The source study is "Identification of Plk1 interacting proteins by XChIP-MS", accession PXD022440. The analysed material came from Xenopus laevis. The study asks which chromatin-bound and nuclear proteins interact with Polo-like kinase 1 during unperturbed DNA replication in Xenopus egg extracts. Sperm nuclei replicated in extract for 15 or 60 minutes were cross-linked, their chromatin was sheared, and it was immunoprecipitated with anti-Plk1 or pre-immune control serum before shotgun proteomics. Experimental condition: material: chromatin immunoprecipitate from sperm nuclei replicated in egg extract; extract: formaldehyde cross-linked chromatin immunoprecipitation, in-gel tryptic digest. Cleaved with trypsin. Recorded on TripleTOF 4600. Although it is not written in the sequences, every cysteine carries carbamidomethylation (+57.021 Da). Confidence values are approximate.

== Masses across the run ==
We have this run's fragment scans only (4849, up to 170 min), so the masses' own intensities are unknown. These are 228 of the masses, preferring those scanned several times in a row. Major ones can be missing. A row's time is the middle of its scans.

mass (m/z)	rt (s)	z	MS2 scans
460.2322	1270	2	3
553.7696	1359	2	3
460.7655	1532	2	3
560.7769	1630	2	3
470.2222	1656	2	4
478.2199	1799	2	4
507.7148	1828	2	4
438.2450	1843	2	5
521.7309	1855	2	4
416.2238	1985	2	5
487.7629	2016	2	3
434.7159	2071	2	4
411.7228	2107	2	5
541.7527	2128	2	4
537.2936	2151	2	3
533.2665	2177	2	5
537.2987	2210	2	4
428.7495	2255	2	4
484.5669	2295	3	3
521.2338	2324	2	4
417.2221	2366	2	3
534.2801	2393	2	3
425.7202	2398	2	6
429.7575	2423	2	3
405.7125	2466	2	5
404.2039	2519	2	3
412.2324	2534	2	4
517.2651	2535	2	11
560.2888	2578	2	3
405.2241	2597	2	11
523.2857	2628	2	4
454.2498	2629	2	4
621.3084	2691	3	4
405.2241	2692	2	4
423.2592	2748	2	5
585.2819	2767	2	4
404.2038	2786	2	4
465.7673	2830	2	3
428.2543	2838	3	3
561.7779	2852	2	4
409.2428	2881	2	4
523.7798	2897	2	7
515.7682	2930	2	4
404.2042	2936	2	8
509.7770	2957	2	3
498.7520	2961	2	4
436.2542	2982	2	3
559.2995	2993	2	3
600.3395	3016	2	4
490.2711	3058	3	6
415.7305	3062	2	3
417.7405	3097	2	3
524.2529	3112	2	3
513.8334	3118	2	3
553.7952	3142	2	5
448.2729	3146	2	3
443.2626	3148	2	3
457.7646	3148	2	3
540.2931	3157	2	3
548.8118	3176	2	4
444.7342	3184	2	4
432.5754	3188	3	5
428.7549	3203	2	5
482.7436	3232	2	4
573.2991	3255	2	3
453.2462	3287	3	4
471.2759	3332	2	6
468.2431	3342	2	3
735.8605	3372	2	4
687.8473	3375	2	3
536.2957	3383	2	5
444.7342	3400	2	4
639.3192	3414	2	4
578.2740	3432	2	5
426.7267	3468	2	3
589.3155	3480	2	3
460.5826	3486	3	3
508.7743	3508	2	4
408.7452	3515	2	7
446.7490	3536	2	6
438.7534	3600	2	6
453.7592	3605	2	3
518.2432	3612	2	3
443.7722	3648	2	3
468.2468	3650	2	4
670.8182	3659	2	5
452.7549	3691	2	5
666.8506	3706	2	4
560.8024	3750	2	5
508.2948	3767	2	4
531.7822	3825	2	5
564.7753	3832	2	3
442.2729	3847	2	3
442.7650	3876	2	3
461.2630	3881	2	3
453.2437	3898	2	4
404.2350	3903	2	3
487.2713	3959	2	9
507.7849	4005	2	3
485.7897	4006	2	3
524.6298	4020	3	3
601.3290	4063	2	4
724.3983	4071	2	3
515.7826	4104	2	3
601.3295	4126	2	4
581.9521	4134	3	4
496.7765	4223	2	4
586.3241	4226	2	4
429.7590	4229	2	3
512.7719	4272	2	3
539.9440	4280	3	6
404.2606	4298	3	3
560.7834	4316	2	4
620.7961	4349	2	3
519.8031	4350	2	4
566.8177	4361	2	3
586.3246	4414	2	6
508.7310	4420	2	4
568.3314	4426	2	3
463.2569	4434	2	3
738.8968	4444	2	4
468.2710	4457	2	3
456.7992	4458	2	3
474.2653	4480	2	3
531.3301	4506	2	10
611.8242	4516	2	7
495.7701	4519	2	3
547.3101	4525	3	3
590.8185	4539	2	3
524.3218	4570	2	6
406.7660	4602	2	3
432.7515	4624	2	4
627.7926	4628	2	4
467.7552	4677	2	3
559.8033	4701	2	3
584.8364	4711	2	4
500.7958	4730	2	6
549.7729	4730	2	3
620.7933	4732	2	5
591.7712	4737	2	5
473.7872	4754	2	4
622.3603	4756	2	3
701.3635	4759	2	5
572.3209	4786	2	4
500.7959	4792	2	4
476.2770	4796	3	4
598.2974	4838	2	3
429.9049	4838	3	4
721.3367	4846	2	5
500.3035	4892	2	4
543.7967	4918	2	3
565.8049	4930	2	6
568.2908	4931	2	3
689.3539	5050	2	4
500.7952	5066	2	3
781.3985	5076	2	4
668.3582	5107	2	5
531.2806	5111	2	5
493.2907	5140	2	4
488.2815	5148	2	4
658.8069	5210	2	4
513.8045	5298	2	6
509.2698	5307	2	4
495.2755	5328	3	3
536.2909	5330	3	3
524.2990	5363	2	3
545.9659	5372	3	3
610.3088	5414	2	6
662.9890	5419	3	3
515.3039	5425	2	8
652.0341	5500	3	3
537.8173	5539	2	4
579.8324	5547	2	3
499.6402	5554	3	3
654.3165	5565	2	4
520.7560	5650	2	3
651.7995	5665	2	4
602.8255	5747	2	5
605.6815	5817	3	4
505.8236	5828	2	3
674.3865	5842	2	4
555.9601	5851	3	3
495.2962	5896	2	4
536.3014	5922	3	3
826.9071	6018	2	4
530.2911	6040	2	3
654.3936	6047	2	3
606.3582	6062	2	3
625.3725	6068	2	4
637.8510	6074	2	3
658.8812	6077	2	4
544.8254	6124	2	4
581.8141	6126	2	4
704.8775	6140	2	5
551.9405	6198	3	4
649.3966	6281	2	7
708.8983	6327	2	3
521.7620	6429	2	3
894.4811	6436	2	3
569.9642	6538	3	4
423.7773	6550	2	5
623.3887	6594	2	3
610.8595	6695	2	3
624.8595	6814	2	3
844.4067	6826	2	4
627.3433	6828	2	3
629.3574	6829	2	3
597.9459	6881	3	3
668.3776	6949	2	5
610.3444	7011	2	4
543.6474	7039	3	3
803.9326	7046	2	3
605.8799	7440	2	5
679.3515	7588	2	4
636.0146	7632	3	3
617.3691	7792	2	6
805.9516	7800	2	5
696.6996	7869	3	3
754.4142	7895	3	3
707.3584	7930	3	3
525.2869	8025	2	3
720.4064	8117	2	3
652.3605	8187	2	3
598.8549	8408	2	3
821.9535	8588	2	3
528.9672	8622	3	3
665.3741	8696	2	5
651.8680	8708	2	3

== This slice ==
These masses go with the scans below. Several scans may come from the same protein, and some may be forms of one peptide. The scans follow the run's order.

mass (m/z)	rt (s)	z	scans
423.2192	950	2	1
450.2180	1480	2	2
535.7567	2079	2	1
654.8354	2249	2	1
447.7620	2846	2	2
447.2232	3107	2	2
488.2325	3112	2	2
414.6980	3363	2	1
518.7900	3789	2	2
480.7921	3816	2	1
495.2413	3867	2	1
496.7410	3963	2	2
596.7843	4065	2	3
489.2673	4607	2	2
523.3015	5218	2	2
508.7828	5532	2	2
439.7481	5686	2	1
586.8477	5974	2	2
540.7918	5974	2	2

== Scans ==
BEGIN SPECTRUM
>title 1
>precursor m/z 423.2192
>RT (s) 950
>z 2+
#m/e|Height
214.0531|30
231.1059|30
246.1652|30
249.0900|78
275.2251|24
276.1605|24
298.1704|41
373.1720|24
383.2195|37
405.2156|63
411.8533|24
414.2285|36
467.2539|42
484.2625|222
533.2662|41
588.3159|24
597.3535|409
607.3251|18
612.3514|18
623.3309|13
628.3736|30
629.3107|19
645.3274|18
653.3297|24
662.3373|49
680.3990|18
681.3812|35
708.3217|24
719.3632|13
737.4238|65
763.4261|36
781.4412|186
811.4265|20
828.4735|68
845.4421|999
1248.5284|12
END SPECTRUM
Best hit: TM[+15.9949]ITHAR 95%
Interpreted peaks: [(383.2195, "y3"), (484.2625, "y4"), (597.3535, "y5"), (249.0900, "b2")]

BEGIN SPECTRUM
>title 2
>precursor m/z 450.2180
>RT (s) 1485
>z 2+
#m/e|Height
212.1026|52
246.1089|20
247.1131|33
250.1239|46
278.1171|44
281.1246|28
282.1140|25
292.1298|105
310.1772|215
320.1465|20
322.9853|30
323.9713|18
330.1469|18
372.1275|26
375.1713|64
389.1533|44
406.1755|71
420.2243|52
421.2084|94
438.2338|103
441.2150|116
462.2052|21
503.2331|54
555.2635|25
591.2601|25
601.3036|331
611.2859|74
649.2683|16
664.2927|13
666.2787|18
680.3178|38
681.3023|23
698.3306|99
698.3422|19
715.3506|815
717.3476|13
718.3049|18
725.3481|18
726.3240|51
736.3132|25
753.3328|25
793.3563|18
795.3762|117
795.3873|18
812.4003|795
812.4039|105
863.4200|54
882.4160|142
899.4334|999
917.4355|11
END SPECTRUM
Best hit: SPNYQYK 99%
Interpreted peaks: [(310.1772, "y2"), (438.2338, "y3"), (601.3036, "y4"), (715.3506, "y5"), (812.4003, "y6"), (462.2052, "b4"), (753.3328, "b6"), (421.2084, "y3-NH3"), (698.3306, "y5-NH3"), (795.3762, "y6-NH3"), (281.1246, "b3-H2O"), (282.1140, "b3-NH3"), (736.3132, "b6-NH3"), (441.2150, "prec-H2O(2+)"), (899.4334, "prec"), (278.1171, "internal NY"), (292.1298, "internal YQ"), (375.1713, "internal PNY"), (406.1755, "internal NYQ"), (503.2331, "internal PNYQ")]

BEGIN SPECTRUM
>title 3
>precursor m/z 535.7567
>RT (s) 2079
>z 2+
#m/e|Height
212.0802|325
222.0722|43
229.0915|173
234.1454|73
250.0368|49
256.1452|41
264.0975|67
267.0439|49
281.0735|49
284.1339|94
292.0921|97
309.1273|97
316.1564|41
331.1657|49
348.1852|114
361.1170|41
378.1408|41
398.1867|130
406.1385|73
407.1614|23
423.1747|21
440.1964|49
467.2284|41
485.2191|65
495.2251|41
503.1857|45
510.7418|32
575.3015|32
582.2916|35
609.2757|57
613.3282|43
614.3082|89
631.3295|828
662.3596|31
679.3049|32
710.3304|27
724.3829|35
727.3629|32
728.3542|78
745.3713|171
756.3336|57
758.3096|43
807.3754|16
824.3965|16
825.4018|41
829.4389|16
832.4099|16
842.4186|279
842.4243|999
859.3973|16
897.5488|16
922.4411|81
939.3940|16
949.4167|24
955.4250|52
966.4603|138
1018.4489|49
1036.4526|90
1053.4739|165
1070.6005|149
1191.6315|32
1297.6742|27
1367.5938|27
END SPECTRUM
Best hit: NNPNPWNSK 99%
Interpreted peaks: [(234.1454, "y2"), (348.1852, "y3"), (631.3295, "y5"), (745.3713, "y6"), (842.4186, "y7"), (229.0915, "b2"), (440.1964, "b4"), (331.1657, "y3-NH3"), (727.3629, "y6-H2O"), (824.3965, "y7-H2O"), (825.4018, "y7-NH3"), (398.1867, "internal NPW"), (485.2191, "internal PWNS"), (609.2757, "internal PNPWN")]

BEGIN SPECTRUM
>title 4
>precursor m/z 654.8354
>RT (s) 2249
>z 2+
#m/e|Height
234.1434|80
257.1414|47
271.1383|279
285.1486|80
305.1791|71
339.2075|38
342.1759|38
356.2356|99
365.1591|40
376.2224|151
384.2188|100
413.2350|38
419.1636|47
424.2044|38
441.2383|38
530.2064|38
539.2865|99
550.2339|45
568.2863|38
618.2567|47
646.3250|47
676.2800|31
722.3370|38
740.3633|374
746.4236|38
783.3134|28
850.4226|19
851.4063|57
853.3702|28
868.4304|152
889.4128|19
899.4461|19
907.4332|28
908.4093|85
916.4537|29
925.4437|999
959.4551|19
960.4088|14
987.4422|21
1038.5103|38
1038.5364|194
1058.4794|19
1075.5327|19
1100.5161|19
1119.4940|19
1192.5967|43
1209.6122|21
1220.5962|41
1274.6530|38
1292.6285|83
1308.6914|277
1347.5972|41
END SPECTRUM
Best hit: VGNLGQSNYAASK 99%
Interpreted peaks: [(234.1434, "y2"), (305.1791, "y3"), (376.2224, "y4"), (539.2865, "y5"), (740.3633, "y7"), (868.4304, "y8"), (925.4437, "y9"), (1038.5103, "y10"), (271.1383, "b3"), (384.2188, "b4"), (441.2383, "b5"), (1075.5327, "b11"), (722.3370, "y7-H2O"), (851.4063, "y8-NH3"), (907.4332, "y9-H2O"), (908.4093, "y9-NH3"), (987.4422, "b10-NH3"), (1058.4794, "b11-NH3"), (646.3250, "prec-NH3(2+)"), (342.1759, "internal GNLG")]

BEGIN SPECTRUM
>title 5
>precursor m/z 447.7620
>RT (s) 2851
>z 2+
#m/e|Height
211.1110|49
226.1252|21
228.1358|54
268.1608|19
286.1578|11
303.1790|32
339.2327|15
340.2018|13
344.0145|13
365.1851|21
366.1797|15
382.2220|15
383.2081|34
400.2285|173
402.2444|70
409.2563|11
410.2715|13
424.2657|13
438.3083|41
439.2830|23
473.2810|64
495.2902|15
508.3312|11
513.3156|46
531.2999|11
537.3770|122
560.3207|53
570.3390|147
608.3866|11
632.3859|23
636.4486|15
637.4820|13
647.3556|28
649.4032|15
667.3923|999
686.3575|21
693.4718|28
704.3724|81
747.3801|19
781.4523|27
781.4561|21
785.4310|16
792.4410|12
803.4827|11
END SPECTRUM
Best hit: LNPGLPQR 99%
Interpreted peaks: [(303.1790, "y2"), (400.2285, "y3"), (513.3156, "y4"), (570.3390, "y5"), (667.3923, "y6"), (228.1358, "b2"), (495.2902, "b5"), (382.2220, "y3-H2O"), (383.2081, "y3-NH3"), (211.1110, "b2-NH3"), (365.1851, "b4-NH3")]

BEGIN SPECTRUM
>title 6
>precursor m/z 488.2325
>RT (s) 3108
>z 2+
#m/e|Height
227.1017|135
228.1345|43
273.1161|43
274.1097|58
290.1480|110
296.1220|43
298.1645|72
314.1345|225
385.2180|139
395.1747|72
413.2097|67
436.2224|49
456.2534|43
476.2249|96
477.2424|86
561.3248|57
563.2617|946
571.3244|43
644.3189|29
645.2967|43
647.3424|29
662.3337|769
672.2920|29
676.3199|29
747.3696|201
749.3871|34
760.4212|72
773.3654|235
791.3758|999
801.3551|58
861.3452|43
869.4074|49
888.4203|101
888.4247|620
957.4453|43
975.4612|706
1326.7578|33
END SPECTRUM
Best hit: SPEVSWDR 99%
Interpreted peaks: [(290.1480, "y2"), (476.2249, "y3"), (563.2617, "y4"), (662.3337, "y5"), (791.3758, "y6"), (888.4203, "y7"), (314.1345, "b3"), (413.2097, "b4"), (801.3551, "b7"), (273.1161, "y2-NH3"), (644.3189, "y5-H2O"), (645.2967, "y5-NH3"), (773.3654, "y6-H2O"), (296.1220, "b3-H2O"), (975.4612, "prec")]

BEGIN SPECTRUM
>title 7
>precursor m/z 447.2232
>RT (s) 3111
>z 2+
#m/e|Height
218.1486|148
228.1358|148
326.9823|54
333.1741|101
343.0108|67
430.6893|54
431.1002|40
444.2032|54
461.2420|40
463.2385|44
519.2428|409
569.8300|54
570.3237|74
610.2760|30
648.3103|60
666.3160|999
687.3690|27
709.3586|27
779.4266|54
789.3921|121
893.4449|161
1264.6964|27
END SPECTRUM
Best hit: NLFGEDAK 95%
Interpreted peaks: [(218.1486, "y2"), (333.1741, "y3"), (519.2428, "y5"), (666.3160, "y6"), (228.1358, "b2"), (444.2032, "y4-H2O"), (648.3103, "y6-H2O"), (893.4449, "prec")]

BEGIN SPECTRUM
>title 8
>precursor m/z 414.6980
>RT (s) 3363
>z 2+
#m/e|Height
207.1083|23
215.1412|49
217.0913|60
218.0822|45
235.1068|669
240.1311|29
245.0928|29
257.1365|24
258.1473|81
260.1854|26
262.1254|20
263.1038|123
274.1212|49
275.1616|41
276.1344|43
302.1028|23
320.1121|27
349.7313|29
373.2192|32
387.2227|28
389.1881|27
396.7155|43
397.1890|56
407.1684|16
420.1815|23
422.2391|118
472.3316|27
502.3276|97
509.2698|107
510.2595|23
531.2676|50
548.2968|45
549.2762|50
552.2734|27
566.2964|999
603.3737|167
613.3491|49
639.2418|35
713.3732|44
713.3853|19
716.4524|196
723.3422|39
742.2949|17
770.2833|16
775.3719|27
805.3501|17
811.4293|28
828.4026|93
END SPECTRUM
Best hit: DFGSFQK 95%
Interpreted peaks: [(422.2391, "y3"), (509.2698, "y4"), (566.2964, "y5"), (713.3732, "y6"), (263.1038, "b2"), (258.1473, "y2-NH3"), (549.2762, "y5-NH3"), (245.0928, "b2-H2O"), (235.1068, "a2"), (276.1344, "internal FQ")]

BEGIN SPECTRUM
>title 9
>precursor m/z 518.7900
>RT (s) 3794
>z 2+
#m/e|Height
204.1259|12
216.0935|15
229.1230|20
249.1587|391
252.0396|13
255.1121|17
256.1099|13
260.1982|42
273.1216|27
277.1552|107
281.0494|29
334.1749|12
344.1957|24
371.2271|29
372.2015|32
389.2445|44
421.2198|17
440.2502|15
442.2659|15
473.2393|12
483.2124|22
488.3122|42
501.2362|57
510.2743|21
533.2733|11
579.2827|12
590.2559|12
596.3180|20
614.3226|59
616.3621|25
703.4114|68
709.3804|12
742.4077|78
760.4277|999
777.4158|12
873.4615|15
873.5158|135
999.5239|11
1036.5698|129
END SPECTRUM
Best hit: YLGSQVELK 99%
Interpreted peaks: [(260.1982, "y2"), (389.2445, "y3"), (488.3122, "y4"), (616.3621, "y5"), (703.4114, "y6"), (760.4277, "y7"), (873.5158, "y8"), (277.1552, "b2"), (334.1749, "b3"), (421.2198, "b4"), (371.2271, "y3-H2O"), (742.4077, "y7-H2O"), (372.2015, "y7-NH3(2+)"), (249.1587, "a2"), (510.2743, "prec-NH3(2+)"), (1036.5698, "prec"), (255.1121, "internal GSQ-H2O"), (273.1216, "internal GSQ")]

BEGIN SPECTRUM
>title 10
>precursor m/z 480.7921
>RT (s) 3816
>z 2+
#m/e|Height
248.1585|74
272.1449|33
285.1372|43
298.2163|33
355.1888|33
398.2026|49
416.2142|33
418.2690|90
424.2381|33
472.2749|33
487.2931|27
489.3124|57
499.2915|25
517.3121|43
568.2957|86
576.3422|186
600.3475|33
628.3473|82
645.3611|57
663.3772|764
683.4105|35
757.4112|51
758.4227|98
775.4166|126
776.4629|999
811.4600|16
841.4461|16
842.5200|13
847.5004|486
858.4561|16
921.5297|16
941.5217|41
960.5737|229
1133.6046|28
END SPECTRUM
Best hit: IAISSAGITK 99%
Interpreted peaks: [(418.2690, "y4"), (489.3124, "y5"), (576.3422, "y6"), (663.3772, "y7"), (776.4629, "y8"), (847.5004, "y9"), (298.2163, "b3"), (472.2749, "b5"), (600.3475, "b7"), (645.3611, "y7-H2O")]

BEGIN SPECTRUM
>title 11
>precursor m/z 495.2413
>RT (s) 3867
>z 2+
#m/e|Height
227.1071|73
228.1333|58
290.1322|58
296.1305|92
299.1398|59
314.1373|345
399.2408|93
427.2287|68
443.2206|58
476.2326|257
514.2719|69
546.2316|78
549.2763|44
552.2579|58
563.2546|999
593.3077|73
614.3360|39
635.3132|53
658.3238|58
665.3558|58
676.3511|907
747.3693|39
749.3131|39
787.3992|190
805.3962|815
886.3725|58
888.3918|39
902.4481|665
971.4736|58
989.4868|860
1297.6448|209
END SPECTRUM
Best hit: SPEISWDR 99%
Interpreted peaks: [(476.2326, "y3"), (676.3511, "y5"), (805.3962, "y6"), (902.4481, "y7"), (314.1373, "b3"), (427.2287, "b4"), (546.2316, "y4-NH3"), (443.2206, "y7-NH3(2+)"), (296.1305, "b3-H2O"), (989.4868, "prec"), (227.1071, "internal PE")]

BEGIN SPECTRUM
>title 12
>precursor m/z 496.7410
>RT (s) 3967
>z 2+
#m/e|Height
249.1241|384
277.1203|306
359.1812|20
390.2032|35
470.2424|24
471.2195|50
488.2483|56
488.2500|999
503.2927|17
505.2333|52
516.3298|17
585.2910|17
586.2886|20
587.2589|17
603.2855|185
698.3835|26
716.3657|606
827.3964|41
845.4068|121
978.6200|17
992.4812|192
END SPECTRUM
Best hit: FELDPSER 99%
Interpreted peaks: [(488.2483, "y4"), (603.2855, "y5"), (716.3657, "y6"), (845.4068, "y7"), (277.1203, "b2"), (390.2032, "b3"), (505.2333, "b4"), (470.2424, "y4-H2O"), (471.2195, "y4-NH3"), (827.3964, "y7-H2O"), (249.1241, "a2"), (992.4812, "prec")]

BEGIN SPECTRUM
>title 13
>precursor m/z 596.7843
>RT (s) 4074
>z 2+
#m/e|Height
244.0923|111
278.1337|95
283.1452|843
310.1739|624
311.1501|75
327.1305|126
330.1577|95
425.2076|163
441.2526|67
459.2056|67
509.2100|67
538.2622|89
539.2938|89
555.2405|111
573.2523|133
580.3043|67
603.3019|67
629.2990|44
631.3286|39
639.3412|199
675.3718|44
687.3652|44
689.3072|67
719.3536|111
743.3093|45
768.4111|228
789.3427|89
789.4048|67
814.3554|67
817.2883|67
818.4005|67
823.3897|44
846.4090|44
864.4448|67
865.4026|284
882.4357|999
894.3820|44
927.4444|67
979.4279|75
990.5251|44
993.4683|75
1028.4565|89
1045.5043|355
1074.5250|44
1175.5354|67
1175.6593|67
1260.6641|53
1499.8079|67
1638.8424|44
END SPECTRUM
Best hit: FYNETIDYK 99%
Interpreted peaks: [(310.1739, "y2"), (425.2076, "y3"), (639.3412, "y5"), (882.4357, "y7"), (1045.5043, "y8"), (865.4026, "y7-NH3"), (1028.4565, "b8-H2O"), (283.1452, "a2")]

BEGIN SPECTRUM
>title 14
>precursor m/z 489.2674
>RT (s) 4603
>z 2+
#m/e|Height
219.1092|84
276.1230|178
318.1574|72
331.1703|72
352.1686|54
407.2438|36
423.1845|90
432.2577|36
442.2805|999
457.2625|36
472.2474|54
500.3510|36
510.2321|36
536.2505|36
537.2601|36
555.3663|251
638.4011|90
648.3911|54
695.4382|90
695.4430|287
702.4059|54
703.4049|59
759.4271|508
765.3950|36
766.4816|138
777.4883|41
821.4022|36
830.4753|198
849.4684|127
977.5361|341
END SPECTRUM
Best hit: FAGM[+15.9949]IPLGR 99%
Interpreted peaks: [(442.2805, "y4"), (555.3663, "y5"), (702.4059, "y6"), (759.4271, "y7"), (830.4753, "y8"), (219.1092, "b2"), (536.2505, "b5"), (638.4011, "y6-CH4SO"), (977.5361, "prec")]

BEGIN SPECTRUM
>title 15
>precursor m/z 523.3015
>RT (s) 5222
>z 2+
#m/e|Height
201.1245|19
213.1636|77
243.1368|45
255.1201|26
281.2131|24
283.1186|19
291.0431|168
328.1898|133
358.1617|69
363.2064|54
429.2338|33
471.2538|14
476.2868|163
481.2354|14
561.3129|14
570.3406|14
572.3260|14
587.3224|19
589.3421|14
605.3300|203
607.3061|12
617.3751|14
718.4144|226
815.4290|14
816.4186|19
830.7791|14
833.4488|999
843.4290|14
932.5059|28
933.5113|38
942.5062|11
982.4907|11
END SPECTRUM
Best hit: LVDLELTSR 99%
Interpreted peaks: [(363.2064, "y3"), (476.2868, "y4"), (605.3300, "y5"), (718.4144, "y6"), (833.4488, "y7"), (932.5059, "y8"), (213.1636, "b2"), (328.1898, "b3"), (587.3224, "y5-H2O"), (815.4290, "y7-H2O"), (816.4186, "y7-NH3"), (243.1368, "internal LE"), (358.1617, "internal DLE")]

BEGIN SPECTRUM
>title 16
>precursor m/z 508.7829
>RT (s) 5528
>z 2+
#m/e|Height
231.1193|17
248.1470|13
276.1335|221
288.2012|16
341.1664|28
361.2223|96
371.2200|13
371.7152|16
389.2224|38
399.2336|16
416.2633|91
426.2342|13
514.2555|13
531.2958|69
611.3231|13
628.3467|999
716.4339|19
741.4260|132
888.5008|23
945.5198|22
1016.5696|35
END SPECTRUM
Best hit: AGFLPDQLR 99%
Interpreted peaks: [(288.2012, "y2"), (416.2633, "y3"), (531.2958, "y4"), (628.3467, "y5"), (741.4260, "y6"), (371.2200, "y6(2+)"), (888.5008, "y7"), (945.5198, "y8"), (276.1335, "b3"), (389.2224, "b4"), (399.2336, "y3-NH3"), (514.2555, "y4-NH3"), (611.3231, "y5-NH3")]

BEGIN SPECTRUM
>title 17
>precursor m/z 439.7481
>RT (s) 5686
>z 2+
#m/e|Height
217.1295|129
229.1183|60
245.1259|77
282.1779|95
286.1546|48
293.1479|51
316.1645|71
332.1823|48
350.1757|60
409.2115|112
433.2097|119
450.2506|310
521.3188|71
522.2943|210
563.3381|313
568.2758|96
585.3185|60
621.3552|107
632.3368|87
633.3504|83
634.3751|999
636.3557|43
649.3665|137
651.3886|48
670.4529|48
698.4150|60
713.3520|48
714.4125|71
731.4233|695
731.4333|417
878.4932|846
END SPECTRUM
Best hit: FPALFQR 95%
Interpreted peaks: [(450.2506, "y3"), (563.3381, "y4"), (634.3751, "y5"), (731.4233, "y6"), (245.1259, "b2"), (316.1645, "b3"), (286.1546, "y2-NH3"), (714.4125, "y6-NH3"), (217.1295, "a2"), (878.4932, "prec")]

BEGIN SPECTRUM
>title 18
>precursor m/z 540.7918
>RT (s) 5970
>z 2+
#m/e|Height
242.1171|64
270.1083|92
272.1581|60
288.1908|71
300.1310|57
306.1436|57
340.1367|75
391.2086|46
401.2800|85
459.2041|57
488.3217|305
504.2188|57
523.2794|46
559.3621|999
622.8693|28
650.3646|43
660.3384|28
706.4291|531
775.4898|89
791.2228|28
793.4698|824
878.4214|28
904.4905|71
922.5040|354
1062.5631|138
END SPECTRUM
Best hit: GTESFASLLR 99%
Interpreted peaks: [(488.3217, "y4"), (559.3621, "y5"), (706.4291, "y6"), (793.4698, "y7"), (922.5040, "y8"), (904.4905, "y8-H2O"), (270.1083, "b3-H2O"), (504.2188, "b5-H2O")]

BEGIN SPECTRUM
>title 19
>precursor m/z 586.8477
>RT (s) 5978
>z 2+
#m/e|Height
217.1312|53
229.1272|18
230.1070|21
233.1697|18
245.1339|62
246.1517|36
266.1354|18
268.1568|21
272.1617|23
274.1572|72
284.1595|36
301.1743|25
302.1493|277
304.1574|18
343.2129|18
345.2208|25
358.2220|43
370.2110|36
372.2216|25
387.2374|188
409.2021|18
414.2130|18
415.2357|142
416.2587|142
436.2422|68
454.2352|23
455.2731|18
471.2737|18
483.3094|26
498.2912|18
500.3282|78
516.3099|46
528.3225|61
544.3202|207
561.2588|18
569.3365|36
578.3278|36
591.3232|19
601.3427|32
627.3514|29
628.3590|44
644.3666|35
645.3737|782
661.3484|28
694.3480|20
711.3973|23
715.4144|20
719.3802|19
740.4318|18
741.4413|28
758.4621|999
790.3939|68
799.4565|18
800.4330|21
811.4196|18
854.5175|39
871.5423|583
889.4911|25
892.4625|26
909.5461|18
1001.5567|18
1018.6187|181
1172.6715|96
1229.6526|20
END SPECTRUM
Best hit: GPFLITQAVAR 99%
Interpreted peaks: [(246.1517, "y2"), (345.2208, "y3"), (416.2587, "y4"), (544.3202, "y5"), (645.3737, "y6"), (758.4621, "y7"), (871.5423, "y8"), (1018.6187, "y9"), (302.1493, "b3"), (415.2357, "b4"), (528.3225, "b5"), (229.1272, "y2-NH3"), (627.3514, "y6-H2O"), (740.4318, "y7-H2O"), (854.5175, "y8-NH3"), (811.4196, "b8-NH3"), (274.1572, "a3"), (387.2374, "a4"), (500.3282, "a5"), (578.3278, "prec-NH3(2+)"), (370.2110, "internal QAVA")]

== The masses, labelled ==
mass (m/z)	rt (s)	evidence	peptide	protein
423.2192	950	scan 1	TM[+15.9949]ITHAR	ndufa4.L
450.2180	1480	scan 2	SPNYQYK	ndufa4.L
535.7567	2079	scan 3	NNPNPWNSK	a variant or close relative of ndufa4.L
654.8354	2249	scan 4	VGNLGQSNYAASK	(3R)-3-hydroxyacyl-CoA dehydrogenase (A0A974C408)
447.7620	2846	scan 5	LNPGLPQR	mrpl37.L
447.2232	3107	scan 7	NLFGEDAK	mrpl37.L
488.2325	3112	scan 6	SPEVSWDR	ndufa4.L
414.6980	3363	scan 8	DFGSFQK	Superoxide dismutase (A0A974HH33)
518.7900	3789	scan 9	YLGSQVELK	rpn2.S
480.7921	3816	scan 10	IAISSAGITK	(3R)-3-hydroxyacyl-CoA dehydrogenase (A0A974C408)
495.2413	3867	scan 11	SPEISWDR	a variant or close relative of ndufa4.L
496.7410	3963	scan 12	FELDPSER	rpn2.S
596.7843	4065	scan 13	FYNETIDYK	ndufa4.L
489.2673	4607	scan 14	FAGM[+15.9949]IPLGR	(3R)-3-hydroxyacyl-CoA dehydrogenase (A0A974C408)
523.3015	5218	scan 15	LVDLELTSR	tpd52.S
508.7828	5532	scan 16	AGFLPDQLR	mrpl37.L
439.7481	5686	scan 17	FPALFQR	mrpl37.L
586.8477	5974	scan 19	GPFLITQAVAR	(3R)-3-hydroxyacyl-CoA dehydrogenase (A0A974C408)
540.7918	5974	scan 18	GTESFASLLR	tpd52.S

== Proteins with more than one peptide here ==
- Scans 1, 2, 3, 6, 11 and 13: 6 peptides of Cytochrome c oxidase subunit NDUFA4 (ndufa4.L, Q6GQ91) or of its close relatives.
- Scans 4, 10, 14 and 19: 4 peptides of (3R)-3-hydroxyacyl-CoA dehydrogenase (XELAEV_18042414mg, A0A974C408). These scans cover residues 92-101, 123-133, 155-167 and 212-220 of its 255 residues.
- Scans 5, 7, 16 and 17: 4 peptides of Large ribosomal subunit protein mL37 (mrpl37.L, A2BD80). These scans cover residues 123-130, 190-196, 296-304 and 321-328 of its 417 residues.
- Scans 9 and 12: 2 peptides of Dolichyl-diphosphooligosaccharide--protein glycosyltransferase subunit 2 (rpn2.S, A0A8J0TXB6). These scans cover residues 364-372 and 467-474 of its 650 residues.
- Scans 15 and 18: 2 peptides of Uncharacterized protein LOC734839 isoform X4 (tpd52.S, A0A8J1L0V3). These scans cover residues 187-196 and 255-263 of its 290 residues.